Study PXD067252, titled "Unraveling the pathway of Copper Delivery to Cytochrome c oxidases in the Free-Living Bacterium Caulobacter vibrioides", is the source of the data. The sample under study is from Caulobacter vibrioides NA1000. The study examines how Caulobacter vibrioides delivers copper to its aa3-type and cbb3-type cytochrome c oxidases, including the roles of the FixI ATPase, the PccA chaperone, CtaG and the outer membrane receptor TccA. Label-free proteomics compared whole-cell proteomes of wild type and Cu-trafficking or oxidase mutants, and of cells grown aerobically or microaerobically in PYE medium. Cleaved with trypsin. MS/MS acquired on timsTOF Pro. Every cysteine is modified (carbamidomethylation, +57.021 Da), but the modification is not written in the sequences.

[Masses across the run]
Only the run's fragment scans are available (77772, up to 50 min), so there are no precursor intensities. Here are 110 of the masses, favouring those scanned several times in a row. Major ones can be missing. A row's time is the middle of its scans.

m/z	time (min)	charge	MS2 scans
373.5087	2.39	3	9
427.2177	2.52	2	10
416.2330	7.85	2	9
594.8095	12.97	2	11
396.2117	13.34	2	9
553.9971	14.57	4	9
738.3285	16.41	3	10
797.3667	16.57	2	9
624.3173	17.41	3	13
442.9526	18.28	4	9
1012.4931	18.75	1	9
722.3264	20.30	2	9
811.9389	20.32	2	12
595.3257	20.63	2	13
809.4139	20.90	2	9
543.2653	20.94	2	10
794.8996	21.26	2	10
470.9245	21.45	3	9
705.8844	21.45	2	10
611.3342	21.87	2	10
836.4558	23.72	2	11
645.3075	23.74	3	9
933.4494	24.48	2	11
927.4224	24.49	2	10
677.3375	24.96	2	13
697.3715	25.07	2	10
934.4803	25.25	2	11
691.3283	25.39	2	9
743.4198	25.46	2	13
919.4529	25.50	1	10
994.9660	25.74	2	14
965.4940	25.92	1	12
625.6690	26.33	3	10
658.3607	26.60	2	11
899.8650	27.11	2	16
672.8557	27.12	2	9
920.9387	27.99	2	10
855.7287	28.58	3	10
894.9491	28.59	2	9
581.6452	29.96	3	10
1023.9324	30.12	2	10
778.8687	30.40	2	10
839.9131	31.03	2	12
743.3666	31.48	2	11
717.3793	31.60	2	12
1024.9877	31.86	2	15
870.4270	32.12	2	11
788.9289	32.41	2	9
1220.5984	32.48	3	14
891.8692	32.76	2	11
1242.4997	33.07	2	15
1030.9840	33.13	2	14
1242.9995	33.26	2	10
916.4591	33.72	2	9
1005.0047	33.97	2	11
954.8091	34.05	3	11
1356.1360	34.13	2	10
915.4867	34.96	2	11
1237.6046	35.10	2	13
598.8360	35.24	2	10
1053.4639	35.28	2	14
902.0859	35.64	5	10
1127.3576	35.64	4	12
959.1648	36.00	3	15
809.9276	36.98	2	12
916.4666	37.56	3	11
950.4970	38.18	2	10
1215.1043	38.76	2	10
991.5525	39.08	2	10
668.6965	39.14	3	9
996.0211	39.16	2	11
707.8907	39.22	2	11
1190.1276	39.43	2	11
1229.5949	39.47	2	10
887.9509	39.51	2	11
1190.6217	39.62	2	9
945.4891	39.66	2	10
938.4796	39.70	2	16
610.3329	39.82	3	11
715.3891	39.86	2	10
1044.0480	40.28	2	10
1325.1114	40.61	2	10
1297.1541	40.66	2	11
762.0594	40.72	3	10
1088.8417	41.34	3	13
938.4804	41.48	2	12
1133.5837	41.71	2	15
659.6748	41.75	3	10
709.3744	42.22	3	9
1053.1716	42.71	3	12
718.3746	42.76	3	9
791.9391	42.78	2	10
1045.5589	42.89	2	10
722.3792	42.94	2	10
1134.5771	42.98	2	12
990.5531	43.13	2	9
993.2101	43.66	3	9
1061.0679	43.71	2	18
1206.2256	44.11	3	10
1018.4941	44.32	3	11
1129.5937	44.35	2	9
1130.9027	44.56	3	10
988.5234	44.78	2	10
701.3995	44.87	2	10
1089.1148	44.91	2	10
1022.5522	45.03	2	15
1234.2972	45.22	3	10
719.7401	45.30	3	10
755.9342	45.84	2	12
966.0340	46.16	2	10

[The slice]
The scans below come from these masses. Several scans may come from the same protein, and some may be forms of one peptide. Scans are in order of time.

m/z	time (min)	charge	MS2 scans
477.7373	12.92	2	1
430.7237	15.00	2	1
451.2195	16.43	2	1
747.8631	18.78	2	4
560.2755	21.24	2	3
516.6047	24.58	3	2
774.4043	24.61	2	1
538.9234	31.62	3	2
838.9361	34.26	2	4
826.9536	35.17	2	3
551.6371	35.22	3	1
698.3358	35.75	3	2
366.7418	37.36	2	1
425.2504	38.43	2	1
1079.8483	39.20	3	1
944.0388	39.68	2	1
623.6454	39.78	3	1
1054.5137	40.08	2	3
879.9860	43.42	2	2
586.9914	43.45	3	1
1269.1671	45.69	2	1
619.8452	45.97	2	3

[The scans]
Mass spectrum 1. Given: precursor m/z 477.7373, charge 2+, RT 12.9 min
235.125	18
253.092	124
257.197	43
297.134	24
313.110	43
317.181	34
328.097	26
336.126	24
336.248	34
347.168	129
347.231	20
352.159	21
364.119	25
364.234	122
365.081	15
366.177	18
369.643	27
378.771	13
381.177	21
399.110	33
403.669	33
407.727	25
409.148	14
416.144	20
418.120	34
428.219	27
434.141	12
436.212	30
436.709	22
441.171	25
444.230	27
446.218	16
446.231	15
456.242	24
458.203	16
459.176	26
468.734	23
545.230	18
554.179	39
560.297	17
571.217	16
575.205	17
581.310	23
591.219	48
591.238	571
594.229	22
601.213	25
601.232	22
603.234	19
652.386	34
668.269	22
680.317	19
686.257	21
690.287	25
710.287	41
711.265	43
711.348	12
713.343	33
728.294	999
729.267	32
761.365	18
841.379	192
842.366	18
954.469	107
Fragment annotation: 253.092 int(HD), 347.168 y3, 364.234 b3, 366.177 int(LHD), 458.203 y4-H2O, 468.734 parent-H2O^2, 591.238 y5, 710.287 y6-H2O, 711.265 y6-NH3, 728.294 y6, 841.379 y7, 954.469 parent
Proposed peptides: {"LLHDEGDR": "99%"}

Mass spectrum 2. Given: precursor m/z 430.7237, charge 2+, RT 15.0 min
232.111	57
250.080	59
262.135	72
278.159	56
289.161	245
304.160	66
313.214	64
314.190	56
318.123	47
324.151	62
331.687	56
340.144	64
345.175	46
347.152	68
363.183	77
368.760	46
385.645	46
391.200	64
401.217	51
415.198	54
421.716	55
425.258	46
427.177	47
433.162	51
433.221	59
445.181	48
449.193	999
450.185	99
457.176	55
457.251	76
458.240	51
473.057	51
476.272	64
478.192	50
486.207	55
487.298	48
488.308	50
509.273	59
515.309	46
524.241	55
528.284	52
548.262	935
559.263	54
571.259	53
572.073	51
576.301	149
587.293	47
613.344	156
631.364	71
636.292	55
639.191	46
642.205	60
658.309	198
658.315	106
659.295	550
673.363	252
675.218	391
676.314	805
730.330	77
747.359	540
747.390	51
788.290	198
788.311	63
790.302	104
Fragment annotation: 289.161 y3, 421.716 parent-H2O^2, 449.193 y4, 548.262 y5, 659.295 y6-NH3, 676.314 y6, 730.330 y7-NH3, 747.359 y7
Proposed peptides: {"LAQVCGGR": "99%"}

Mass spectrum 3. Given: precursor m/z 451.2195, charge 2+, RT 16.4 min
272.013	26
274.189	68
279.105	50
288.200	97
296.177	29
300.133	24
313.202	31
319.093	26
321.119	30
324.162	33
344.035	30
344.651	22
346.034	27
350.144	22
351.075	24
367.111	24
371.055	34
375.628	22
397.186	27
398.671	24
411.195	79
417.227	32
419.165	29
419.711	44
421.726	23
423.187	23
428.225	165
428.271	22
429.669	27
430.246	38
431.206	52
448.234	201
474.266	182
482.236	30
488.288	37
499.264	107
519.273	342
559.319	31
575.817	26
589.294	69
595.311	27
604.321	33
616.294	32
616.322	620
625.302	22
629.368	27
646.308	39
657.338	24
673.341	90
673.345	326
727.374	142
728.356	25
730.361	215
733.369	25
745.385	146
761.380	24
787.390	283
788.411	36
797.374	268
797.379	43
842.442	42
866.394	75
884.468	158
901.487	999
Fragment annotation: 288.200 y2, 431.206 y3-NH3, 448.234 y3, 519.273 y4, 616.322 y5, 673.345 y6, 730.361 y7, 787.390 y8
Proposed peptides: {"NGGGPACLR": "99%"}

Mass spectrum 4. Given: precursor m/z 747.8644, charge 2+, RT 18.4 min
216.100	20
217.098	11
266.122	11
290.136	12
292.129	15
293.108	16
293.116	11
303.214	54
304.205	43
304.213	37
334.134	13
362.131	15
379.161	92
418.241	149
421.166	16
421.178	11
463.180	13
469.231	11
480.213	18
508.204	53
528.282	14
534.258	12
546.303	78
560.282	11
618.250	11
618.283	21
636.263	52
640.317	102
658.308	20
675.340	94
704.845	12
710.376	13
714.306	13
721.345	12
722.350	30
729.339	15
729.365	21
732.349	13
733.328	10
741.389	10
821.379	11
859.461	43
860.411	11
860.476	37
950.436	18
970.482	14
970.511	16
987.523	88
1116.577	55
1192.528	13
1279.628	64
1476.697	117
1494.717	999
Fragment annotation: nothing assigned
Proposed peptides: no reliable match

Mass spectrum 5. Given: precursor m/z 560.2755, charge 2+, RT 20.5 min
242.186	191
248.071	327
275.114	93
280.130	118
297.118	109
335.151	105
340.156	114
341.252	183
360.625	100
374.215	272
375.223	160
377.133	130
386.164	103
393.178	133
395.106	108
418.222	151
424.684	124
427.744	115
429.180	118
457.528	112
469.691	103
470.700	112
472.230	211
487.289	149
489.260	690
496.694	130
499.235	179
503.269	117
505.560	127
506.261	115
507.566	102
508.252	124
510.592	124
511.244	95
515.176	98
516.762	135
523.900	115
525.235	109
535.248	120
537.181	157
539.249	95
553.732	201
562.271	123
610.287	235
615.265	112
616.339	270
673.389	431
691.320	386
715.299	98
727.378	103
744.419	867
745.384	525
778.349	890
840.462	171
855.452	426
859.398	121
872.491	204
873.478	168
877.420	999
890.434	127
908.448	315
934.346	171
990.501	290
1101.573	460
Fragment annotation: 248.071 b2, 375.223 y3, 427.744 y8-H2O^2, 489.260 y4, 508.252 y9-NH3^2, 516.762 y9^2, 673.389 y6, 744.419 y7, 855.452 y8-NH3, 872.491 y8
Proposed peptides: {"SCQALANEVK": "99%"}
Apparently also in the isolation window: KIVSSDAGWR [z=2] - 242.186 b2, 418.222 y3, 691.320 y6, 778.349 y7, 877.420 y8, 990.501 y9

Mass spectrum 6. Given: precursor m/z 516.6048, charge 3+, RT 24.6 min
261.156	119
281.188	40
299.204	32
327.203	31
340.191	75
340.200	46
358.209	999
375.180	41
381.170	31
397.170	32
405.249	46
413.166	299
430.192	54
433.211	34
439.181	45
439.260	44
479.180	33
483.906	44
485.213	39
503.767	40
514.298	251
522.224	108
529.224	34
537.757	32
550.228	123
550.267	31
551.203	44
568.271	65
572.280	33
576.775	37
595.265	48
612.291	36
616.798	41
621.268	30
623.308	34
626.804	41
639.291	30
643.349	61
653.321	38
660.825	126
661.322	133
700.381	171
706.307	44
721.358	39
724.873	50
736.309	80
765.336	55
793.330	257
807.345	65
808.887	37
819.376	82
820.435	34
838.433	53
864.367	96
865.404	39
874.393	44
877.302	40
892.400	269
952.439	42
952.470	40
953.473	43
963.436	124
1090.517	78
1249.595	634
Fragment annotation: 261.156 y3, 299.204 b3, 340.200 y4-H2O, 358.209 y4, 381.170 int(HWG), 413.166 int(PEAD), 514.298 y6, 537.757 b10-NH3^2, 550.228 int(PEADH), 568.271 y11-NH3^2, 576.775 y11^2, 616.798 y12-NH3^2, 660.825 y13^2, 661.322 y13^2 iso1, 700.381 y7, 724.873 y14^2, 736.309 int(PEADHW), 952.470 y9, 953.473 y9 iso1, 1249.595 y12
Proposed peptides: {"VKAPEADHWGVPGGK": "99%"}

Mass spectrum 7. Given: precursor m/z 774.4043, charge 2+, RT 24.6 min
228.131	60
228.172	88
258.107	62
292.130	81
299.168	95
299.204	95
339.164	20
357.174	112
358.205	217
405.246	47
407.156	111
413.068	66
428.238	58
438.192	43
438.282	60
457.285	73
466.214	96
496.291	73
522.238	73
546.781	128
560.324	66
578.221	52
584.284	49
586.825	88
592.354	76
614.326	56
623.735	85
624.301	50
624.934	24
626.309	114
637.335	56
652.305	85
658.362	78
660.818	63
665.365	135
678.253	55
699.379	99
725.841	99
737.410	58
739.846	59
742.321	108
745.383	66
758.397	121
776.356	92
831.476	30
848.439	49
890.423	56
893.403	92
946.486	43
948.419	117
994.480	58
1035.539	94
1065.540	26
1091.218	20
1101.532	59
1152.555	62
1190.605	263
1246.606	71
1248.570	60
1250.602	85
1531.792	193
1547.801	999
Same neutral mass as scan 6, in a different charge state and at about the same time. Shared peaks include scan 6's b3, y4 and y13^2.
Fragment annotation: 228.172 b2, 299.204 b3, 358.205 y4, 457.285 y5, 652.305 y13-NH3^2, 660.818 y13^2, 848.439 b8, 1152.555 y11, 1190.605 b11, 1547.801 parent
Proposed peptides: {"VKAPEADHWGVPGGK": "90%"}

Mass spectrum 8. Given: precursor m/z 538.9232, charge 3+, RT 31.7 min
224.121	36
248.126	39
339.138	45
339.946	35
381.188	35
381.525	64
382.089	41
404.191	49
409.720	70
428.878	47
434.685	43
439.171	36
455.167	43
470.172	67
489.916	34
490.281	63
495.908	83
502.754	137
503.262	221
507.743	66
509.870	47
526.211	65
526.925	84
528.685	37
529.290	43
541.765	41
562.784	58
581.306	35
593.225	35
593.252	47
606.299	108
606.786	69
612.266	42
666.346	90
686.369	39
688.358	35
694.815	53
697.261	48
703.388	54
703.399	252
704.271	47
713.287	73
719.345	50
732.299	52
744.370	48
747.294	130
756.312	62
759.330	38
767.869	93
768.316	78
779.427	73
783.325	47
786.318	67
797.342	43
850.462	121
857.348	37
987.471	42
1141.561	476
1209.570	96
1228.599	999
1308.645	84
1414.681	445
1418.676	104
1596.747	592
Fragment annotation: 409.720 y7^2, 439.171 int(HWD), 490.281 y4, 495.908 y12^3, 502.754 y8^2, 562.784 y9-NH3^2, 593.252 b5-H2O, 606.299 y10-NH3^2, 686.369 y6-NH3, 703.399 y6, 797.342 b6, 987.471 y8-NH3, 1141.561 y9, 1228.599 y10, 1414.681 y11
Proposed peptides: {"EAWSHWDGRFPAR": "99%"}

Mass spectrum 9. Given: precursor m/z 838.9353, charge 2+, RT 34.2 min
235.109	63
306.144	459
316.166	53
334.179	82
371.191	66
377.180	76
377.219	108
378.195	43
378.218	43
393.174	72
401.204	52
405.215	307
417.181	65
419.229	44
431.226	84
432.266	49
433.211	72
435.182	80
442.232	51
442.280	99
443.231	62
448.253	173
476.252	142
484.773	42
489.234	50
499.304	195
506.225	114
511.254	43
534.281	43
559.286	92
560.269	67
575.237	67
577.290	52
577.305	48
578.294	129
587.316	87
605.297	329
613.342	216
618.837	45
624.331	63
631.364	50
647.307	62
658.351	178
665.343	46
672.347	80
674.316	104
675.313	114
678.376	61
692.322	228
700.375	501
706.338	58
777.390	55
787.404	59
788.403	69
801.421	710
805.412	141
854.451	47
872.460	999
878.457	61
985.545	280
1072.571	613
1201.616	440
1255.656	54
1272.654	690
Fragment annotation: 235.109 b2, 306.144 b3, 334.179 int(YAV), 371.191 int(AVAE), 377.219 a4, 401.204 int(AESL), 405.215 b4, 442.280 y4, 476.252 b5, 499.304 y5, 605.297 b6, 613.342 y6, 674.316 b7-H2O, 692.322 b7, 700.375 y7, 787.404 b8-H2O, 801.421 y8, 805.412 b8, 854.451 y9-H2O, 872.460 y9, 985.545 y10, 1072.571 y11, 1201.616 y12, 1272.654 y13
Proposed peptides: {"AYAVAESLATSNGPIGR": "99%"}

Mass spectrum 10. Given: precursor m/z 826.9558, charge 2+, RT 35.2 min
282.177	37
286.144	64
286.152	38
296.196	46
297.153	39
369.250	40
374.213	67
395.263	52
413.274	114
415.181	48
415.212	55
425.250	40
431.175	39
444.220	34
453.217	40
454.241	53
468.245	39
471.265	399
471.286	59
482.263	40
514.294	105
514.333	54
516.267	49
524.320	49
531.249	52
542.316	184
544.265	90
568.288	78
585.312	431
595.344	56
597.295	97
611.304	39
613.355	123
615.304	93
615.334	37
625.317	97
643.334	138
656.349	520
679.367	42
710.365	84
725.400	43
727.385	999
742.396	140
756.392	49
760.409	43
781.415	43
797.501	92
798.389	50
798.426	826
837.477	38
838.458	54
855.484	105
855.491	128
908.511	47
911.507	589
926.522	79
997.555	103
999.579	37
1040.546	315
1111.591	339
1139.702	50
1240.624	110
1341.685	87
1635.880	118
Fragment annotation: 286.152 y2-NH3, 297.153 int(PAQ), 374.213 y3, 395.263 b4-H2O, 413.274 b4, 431.175 int(TEAE), 454.241 y4-NH3, 471.265 y4, 542.316 b5, 568.288 y5-NH3, 585.312 y5, 595.344 b6-H2O, 613.355 b6, 656.349 y6, 710.365 y7-NH3, 727.385 y7, 742.396 b7, 798.426 y8, 837.477 b8-H2O, 855.484 b8, 908.511 b9-H2O, 911.507 y9, 926.522 b9, 997.555 b10, 1040.546 y10, 1111.591 y11, 1240.624 y12, 1341.685 y13
Proposed peptides: {"VVLTEAELAAANPAQR": "99%"}

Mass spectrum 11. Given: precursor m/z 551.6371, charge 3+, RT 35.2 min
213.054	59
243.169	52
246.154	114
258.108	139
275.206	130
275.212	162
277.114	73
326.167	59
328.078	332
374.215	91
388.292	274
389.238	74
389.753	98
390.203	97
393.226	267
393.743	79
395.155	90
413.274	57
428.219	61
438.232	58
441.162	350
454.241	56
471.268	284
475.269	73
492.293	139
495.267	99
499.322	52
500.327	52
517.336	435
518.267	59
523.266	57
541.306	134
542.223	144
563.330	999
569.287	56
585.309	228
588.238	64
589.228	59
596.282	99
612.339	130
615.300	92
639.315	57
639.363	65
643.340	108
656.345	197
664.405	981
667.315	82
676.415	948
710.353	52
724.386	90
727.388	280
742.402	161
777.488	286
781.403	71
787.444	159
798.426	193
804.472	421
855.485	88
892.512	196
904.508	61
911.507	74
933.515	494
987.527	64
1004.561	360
Same neutral mass as scan 10, at another charge and at about the same time. The peaks in common include that scan's b8, y3, y4, y5, y6, y7, y8 and y9.
Fragment annotation: 374.215 y3, 413.274 b4, 454.241 y4-NH3, 471.268 y4, 585.309 y5, 639.315 y6-NH3, 656.345 y6, 710.353 y7-NH3, 724.386 b7-H2O, 727.388 y7, 742.402 b7, 781.403 y8-NH3, 798.426 y8, 855.485 b8, 911.507 y9
Proposed peptides: {"VVLTEAELAAANPAQR": "99%"}
Apparently also in the isolation window: VAEQLAVFAR [z=2] - 246.154 y2, 393.226 y3, 492.293 y4, 563.330 y5, 612.339 b6, 676.415 y6, 804.472 y7, 933.515 y8, 1004.561 y9

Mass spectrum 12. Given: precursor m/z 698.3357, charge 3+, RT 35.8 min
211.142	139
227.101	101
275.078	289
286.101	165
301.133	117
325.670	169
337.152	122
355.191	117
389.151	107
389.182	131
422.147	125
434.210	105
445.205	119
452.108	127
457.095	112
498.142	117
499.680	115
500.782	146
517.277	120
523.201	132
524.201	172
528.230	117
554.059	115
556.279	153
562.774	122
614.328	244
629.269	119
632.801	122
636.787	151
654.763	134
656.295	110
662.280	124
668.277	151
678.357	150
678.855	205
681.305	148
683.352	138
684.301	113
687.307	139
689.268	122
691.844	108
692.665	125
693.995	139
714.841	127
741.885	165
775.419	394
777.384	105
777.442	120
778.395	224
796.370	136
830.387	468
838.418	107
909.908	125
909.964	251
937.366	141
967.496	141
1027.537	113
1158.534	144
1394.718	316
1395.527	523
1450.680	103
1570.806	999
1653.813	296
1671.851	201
Fragment annotation: 275.078 b2, 422.147 b3, 523.201 b4, 614.328 y11^2, 678.357 y13^2, 678.855 y13^2 iso1, 692.665 parent-NH3^3, 777.384 y15-NH3^2, 909.964 y17^2, 1027.537 y9, 1570.806 y15, 1653.813 y16-H2O, 1671.851 y16
Proposed peptides: {"CNFTNTGASIHNFLSANPK": "90%"}

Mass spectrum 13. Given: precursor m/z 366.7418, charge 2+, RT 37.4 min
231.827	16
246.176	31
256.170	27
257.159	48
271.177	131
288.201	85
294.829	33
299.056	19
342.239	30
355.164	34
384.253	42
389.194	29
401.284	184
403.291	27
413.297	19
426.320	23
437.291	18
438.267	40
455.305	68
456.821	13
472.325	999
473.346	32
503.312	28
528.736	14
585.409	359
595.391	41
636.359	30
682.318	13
Fragment annotation: nothing assigned
Proposed peptides: unassigned

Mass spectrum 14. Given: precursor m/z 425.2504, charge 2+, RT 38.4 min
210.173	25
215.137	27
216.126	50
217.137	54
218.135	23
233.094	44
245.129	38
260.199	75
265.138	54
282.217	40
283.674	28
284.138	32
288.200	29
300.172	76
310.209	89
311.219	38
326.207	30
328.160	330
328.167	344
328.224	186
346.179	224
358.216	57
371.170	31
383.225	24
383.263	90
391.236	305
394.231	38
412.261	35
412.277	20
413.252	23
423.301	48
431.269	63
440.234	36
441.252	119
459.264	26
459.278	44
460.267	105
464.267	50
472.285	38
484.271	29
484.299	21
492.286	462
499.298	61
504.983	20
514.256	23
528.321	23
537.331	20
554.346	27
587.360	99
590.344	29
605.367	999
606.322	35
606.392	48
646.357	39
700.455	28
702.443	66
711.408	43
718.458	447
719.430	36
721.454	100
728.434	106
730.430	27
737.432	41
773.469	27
Fragment annotation: 215.137 int(LT), 217.137 a2, 233.094 int(TM), 245.129 b2, 260.199 y2, 328.167 int(LTM-H2O), 328.224 int(LLT), 346.179 int(LTM), 358.216 b3, 391.236 y3, 431.269 a4, 441.252 b4-H2O, 459.264 b4, 492.286 y4, 587.360 y5-H2O, 605.367 y5, 700.455 y6-H2O, 718.458 y6
Proposed peptides: {"MLLTMLK": "99%"}

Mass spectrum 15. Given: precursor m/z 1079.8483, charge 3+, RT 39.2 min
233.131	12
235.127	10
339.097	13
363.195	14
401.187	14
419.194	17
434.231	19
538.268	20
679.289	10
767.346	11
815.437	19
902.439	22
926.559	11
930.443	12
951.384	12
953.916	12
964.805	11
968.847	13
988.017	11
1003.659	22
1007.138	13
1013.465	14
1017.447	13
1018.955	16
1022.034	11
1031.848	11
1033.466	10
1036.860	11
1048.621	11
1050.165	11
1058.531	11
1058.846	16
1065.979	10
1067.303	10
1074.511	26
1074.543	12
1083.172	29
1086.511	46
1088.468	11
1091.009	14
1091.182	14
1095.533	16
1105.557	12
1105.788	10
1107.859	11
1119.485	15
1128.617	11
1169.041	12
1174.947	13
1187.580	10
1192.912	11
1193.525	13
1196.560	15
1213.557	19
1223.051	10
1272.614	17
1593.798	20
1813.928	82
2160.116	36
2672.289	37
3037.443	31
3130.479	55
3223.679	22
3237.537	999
Fragment annotation: 233.131 a2, 363.195 y3, 401.187 b4-H2O, 419.194 b4, 434.231 y4, 815.437 y8, 1813.928 y18, 2672.289 y26, 3237.537 parent
Proposed peptides: {"M[Oxidation]ISAFEANCDGLVGPTHSYVGLSPGNLASTR": "60%"}

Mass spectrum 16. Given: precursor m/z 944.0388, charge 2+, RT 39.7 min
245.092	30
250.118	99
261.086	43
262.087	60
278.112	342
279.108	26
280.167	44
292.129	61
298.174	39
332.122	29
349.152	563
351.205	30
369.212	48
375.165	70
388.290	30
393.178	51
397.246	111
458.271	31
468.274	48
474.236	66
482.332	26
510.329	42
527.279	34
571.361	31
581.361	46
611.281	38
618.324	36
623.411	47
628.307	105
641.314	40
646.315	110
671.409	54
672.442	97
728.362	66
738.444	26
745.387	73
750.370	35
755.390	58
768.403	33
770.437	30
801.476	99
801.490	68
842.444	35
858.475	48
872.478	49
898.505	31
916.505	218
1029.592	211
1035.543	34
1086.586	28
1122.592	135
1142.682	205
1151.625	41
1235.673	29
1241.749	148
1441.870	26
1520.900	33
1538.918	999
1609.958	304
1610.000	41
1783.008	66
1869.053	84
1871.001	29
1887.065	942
Fragment annotation: 250.118 a2, 261.086 b2-NH3, 278.112 b2, 280.167 int(PTV-H2O), 298.174 int(PTV), 332.122 b3-NH3, 349.152 b3, 369.212 int(APTV), 388.290 y3, 397.246 int(PTVV), 510.329 int(PTVVL), 618.324 a6, 623.411 int(PTVVLL), 628.307 b6-H2O, 646.315 b6, 672.442 y6, 728.362 b7-NH3, 745.387 b7, 801.476 y7, 858.475 b8, 898.505 y8-H2O, 916.505 y8, 1029.592 y9, 1086.586 b10, 1142.682 y10, 1241.749 y11, 1441.870 y13, 1520.900 y14-H2O, 1538.918 y14, 1609.958 y15, 1887.065 parent
Proposed peptides: {"NYAPTVVLLDEGNLIKK": "99%"}

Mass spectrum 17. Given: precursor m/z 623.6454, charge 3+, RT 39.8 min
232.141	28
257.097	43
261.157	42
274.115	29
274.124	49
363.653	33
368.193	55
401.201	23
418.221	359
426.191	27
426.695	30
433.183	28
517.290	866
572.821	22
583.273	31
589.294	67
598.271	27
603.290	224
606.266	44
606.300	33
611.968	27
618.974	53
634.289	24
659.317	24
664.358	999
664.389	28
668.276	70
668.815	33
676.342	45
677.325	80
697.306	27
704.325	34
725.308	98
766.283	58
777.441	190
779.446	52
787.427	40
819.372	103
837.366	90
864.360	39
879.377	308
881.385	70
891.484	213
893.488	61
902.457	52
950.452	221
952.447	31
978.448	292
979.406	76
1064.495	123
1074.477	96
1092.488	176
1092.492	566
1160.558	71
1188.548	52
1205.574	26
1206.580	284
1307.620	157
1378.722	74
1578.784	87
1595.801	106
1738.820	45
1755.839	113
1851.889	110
Fragment annotation: 232.141 y2, 274.124 b2, 368.193 int(PGVN), 418.221 y3, 517.290 y4, 572.821 y10^2, 603.290 b12^2, 664.358 y5, 668.276 b6, 697.306 a7, 725.308 b7, 777.441 y6, 879.377 b9, 891.484 y7, 950.452 a10, 978.448 b10, 1064.495 a11, 1074.477 b11-H2O, 1092.488 b11, 1188.548 b12-NH3, 1205.574 b12, 1578.784 y15-NH3, 1595.801 y15, 1738.820 y16-NH3, 1755.839 y16
Proposed peptides: {"LCAEHGGPGVNLFVWGR": "99%"}

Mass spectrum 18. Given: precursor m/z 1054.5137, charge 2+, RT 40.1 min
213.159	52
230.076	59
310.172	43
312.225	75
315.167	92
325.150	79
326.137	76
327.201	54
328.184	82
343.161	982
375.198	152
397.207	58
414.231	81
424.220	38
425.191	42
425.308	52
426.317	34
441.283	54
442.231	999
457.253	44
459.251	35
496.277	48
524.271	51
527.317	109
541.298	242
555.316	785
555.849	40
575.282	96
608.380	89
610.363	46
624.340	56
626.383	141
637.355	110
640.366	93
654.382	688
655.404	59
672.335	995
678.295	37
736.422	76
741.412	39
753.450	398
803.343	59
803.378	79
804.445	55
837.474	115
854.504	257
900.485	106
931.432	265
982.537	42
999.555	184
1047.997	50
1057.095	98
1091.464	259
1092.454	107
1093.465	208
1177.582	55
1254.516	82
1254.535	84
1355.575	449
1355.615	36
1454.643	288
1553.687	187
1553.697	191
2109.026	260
Fragment annotation: 213.159 int(LV), 230.076 b2, 315.167 a3, 325.150 b3-H2O, 326.137 b3-NH3, 343.161 b3, 375.198 y3, 424.220 b4-H2O, 442.231 b4, 527.317 a5, 555.316 b5, 575.282 y5, 637.355 b6-NH3, 654.382 b6, 672.335 y6, 678.295 y11^2, 736.422 b7-NH3, 753.450 b7, 803.378 y7, 837.474 b8-NH3, 854.504 b8, 931.432 y8, 999.555 b9-H2O, 1091.464 y9, 1177.582 b10, 1254.516 y10, 1355.575 y11, 1454.643 y12, 1553.697 y13
Proposed peptides: {"NDLVIVVTYCQMPAEEAR": "99%"}

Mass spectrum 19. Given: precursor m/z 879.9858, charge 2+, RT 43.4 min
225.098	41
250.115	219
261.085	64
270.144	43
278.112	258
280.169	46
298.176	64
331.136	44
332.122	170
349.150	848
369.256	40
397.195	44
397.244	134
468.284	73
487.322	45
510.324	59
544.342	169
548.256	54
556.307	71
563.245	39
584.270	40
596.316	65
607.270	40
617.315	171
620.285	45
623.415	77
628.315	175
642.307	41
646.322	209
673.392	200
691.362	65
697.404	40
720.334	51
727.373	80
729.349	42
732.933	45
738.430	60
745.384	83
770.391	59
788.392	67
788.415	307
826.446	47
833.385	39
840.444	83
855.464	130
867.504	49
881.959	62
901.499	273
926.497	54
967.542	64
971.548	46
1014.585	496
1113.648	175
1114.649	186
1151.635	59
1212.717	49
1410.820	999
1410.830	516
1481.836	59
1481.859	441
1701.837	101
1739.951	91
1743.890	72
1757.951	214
Compared with scan 16, this peptide measures about 128.11 Da lighter. Shared peaks include scan 16's b2, b3, b6 and b7. Moved by the same mass: that scan's y6 to 544.342 (y5 here), y8 to 788.415 (y7 here), y9 to 901.499 (y8 here), y10 to 1014.585 (y9 here), y11 to 1113.648 (y10 here).
Fragment annotation: 250.115 a2, 261.085 b2-NH3, 270.144 int(APT), 278.112 b2, 298.176 int(PTV), 331.136 b3-H2O, 332.122 b3-NH3, 349.150 b3, 397.244 int(PTVV), 487.322 y4, 544.342 y5, 623.415 int(PTVVLL), 628.315 b6-H2O, 646.322 b6, 673.392 y6, 697.404 y13-NH3^2, 727.373 b7-H2O, 745.384 b7, 770.391 y7-H2O, 788.415 y7, 901.499 y8, 971.548 b9, 1014.585 y9, 1113.648 y10, 1114.649 y10 iso1, 1212.717 y11, 1410.820 y13, 1481.859 y14
Proposed peptides: {"NYAPTVVLLDEGNLIK": "99%"}

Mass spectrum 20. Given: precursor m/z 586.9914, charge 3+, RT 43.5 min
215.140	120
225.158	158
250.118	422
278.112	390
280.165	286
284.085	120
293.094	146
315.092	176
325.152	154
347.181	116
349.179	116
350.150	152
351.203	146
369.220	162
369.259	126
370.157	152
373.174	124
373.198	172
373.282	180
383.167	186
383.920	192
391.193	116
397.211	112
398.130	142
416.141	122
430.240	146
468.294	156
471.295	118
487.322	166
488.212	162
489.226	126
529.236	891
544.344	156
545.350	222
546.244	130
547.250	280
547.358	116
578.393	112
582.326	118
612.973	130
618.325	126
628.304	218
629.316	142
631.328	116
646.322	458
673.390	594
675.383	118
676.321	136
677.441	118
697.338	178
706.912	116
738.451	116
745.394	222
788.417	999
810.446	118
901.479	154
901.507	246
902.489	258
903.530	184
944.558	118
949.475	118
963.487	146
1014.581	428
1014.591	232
The same neutral mass as scan 19, at another charge and at about the same time. Recurring here: that scan's b6, b7, y4, y5, y6, y7, y8 and y9.
Fragment annotation: 250.118 a2, 278.112 b2, 373.282 y3, 416.141 int(DEGN), 487.322 y4, 529.236 b5-H2O, 544.344 y5, 547.250 b5, 618.325 a6, 628.304 b6-H2O, 646.322 b6, 673.390 y6, 745.394 b7, 788.417 y7, 901.507 y8, 1014.581 y9
Proposed peptides: {"NYAPTVVLLDEGNLIK": "99%"}

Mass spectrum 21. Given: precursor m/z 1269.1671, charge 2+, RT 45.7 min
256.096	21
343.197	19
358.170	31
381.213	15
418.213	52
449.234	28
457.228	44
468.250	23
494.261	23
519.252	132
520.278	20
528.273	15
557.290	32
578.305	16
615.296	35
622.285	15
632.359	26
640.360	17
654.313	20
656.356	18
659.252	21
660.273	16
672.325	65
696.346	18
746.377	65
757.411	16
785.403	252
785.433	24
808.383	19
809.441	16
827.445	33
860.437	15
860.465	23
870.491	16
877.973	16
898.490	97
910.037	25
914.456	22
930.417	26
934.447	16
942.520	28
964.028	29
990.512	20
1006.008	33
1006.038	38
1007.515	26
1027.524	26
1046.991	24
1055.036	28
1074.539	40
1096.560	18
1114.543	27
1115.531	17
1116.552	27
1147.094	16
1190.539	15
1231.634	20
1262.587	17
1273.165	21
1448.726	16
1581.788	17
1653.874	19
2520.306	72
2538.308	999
Fragment annotation: 457.228 b4, 528.273 b5, 615.296 b6, 654.313 b7-H2O, 672.325 b7, 757.411 a8, 785.403 b8, 870.491 a9, 898.490 b9, 1448.726 b14-NH3
Proposed peptides: {"DLLDASGILPNEQVDVLNITNGAR": "90%"}

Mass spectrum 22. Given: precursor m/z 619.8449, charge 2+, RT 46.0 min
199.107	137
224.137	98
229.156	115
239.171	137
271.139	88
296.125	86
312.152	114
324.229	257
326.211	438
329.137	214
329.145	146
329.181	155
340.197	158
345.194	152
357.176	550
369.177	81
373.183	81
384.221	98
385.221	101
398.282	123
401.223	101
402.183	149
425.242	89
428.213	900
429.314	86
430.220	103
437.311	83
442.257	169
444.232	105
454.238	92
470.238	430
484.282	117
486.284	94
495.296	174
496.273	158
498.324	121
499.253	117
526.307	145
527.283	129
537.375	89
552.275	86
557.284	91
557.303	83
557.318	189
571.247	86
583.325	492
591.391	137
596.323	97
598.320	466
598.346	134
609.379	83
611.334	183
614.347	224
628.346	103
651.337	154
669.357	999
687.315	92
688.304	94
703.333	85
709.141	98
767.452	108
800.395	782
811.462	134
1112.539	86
Fragment annotation: 229.156 y2, 324.229 int(LPL), 326.211 y3, 329.181 a4, 357.176 b4, 428.213 b5, 598.320 b7, 611.334 parent-NH3^2, 651.337 b8-H2O, 669.357 b8, 800.395 b9, 811.462 y8
Proposed peptides: {"DAVAALGAMLPLP": "99%"}

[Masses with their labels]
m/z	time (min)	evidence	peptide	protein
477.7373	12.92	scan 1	LLHDEGDR	RND family efflux transporter, MFP subunit (A0A0H3C6V7)
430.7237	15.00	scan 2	LAQVCGGR	Rhodanese-related sulfurtransferase (A0A0H3CBY0)
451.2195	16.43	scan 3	NGGGPACLR	astB2 (or a close relative)
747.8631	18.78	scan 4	unknown	-
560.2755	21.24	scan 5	SCQALANEVK	Uncharacterized protein (A0A0H3ICS0)
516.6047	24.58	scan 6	VKAPEADHWGVPGGK	Phosphohydrolase, MutT/nudix family (A0A0H3C727)
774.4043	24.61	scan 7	VKAPEADHWGVPGGK	Phosphohydrolase, MutT/nudix family (A0A0H3C727)
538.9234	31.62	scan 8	EAWSHWDGRFPAR	astB2
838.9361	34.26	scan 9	AYAVAESLATSNGPIGR	astB2
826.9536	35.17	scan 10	VVLTEAELAAANPAQR	astB2
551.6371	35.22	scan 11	VVLTEAELAAANPAQR	astB2
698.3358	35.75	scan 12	CNFTNTGASIHNFLSANPK	NAD(FAD)-utilizing dehydrogenase (A0A0H3C7P9)
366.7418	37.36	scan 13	unknown	-
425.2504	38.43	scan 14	MLLTMLK	panD
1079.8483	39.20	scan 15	M[Oxidation]ISAFEANCDGLVGPTHSYVGLSPGNLASTR (uncertain)	astB2, if the peptide is right
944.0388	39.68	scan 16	NYAPTVVLLDEGNLIKK	panD
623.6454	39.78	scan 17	LCAEHGGPGVNLFVWGR	astB2
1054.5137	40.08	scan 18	NDLVIVVTYCQMPAEEAR	panD
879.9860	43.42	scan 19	NYAPTVVLLDEGNLIK	panD
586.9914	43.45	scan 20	NYAPTVVLLDEGNLIK	panD
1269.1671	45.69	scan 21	DLLDASGILPNEQVDVLNITNGAR	panD
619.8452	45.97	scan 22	DAVAALGAMLPLP	Phosphohydrolase, MutT/nudix family (A0A0H3C727)

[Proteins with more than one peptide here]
- Scans 3, 8, 9, 10, 11 and 17: 5 peptides of N-succinylarginine dihydrolase 2 (astB2, Q9A7W1). These scans cover residues 183-212, 333-349, 361-369 and 372-387 of its 446 residues. 1 of the peptides could also come from a close relative. Scan 15 may belong here too.
- Scans 6, 7 and 22: 2 peptides of Phosphohydrolase, MutT/nudix family (CCNA_01623, A0A0H3C727). These scans cover residues 29-43 and 127-139 of its 139 residues.
- Scans 14, 16, 18, 19, 20 and 21: 5 peptides of Aspartate 1-decarboxylase (panD, B8GYS2). These scans cover residues 1-7, 31-54 and 82-116 of its 118 residues.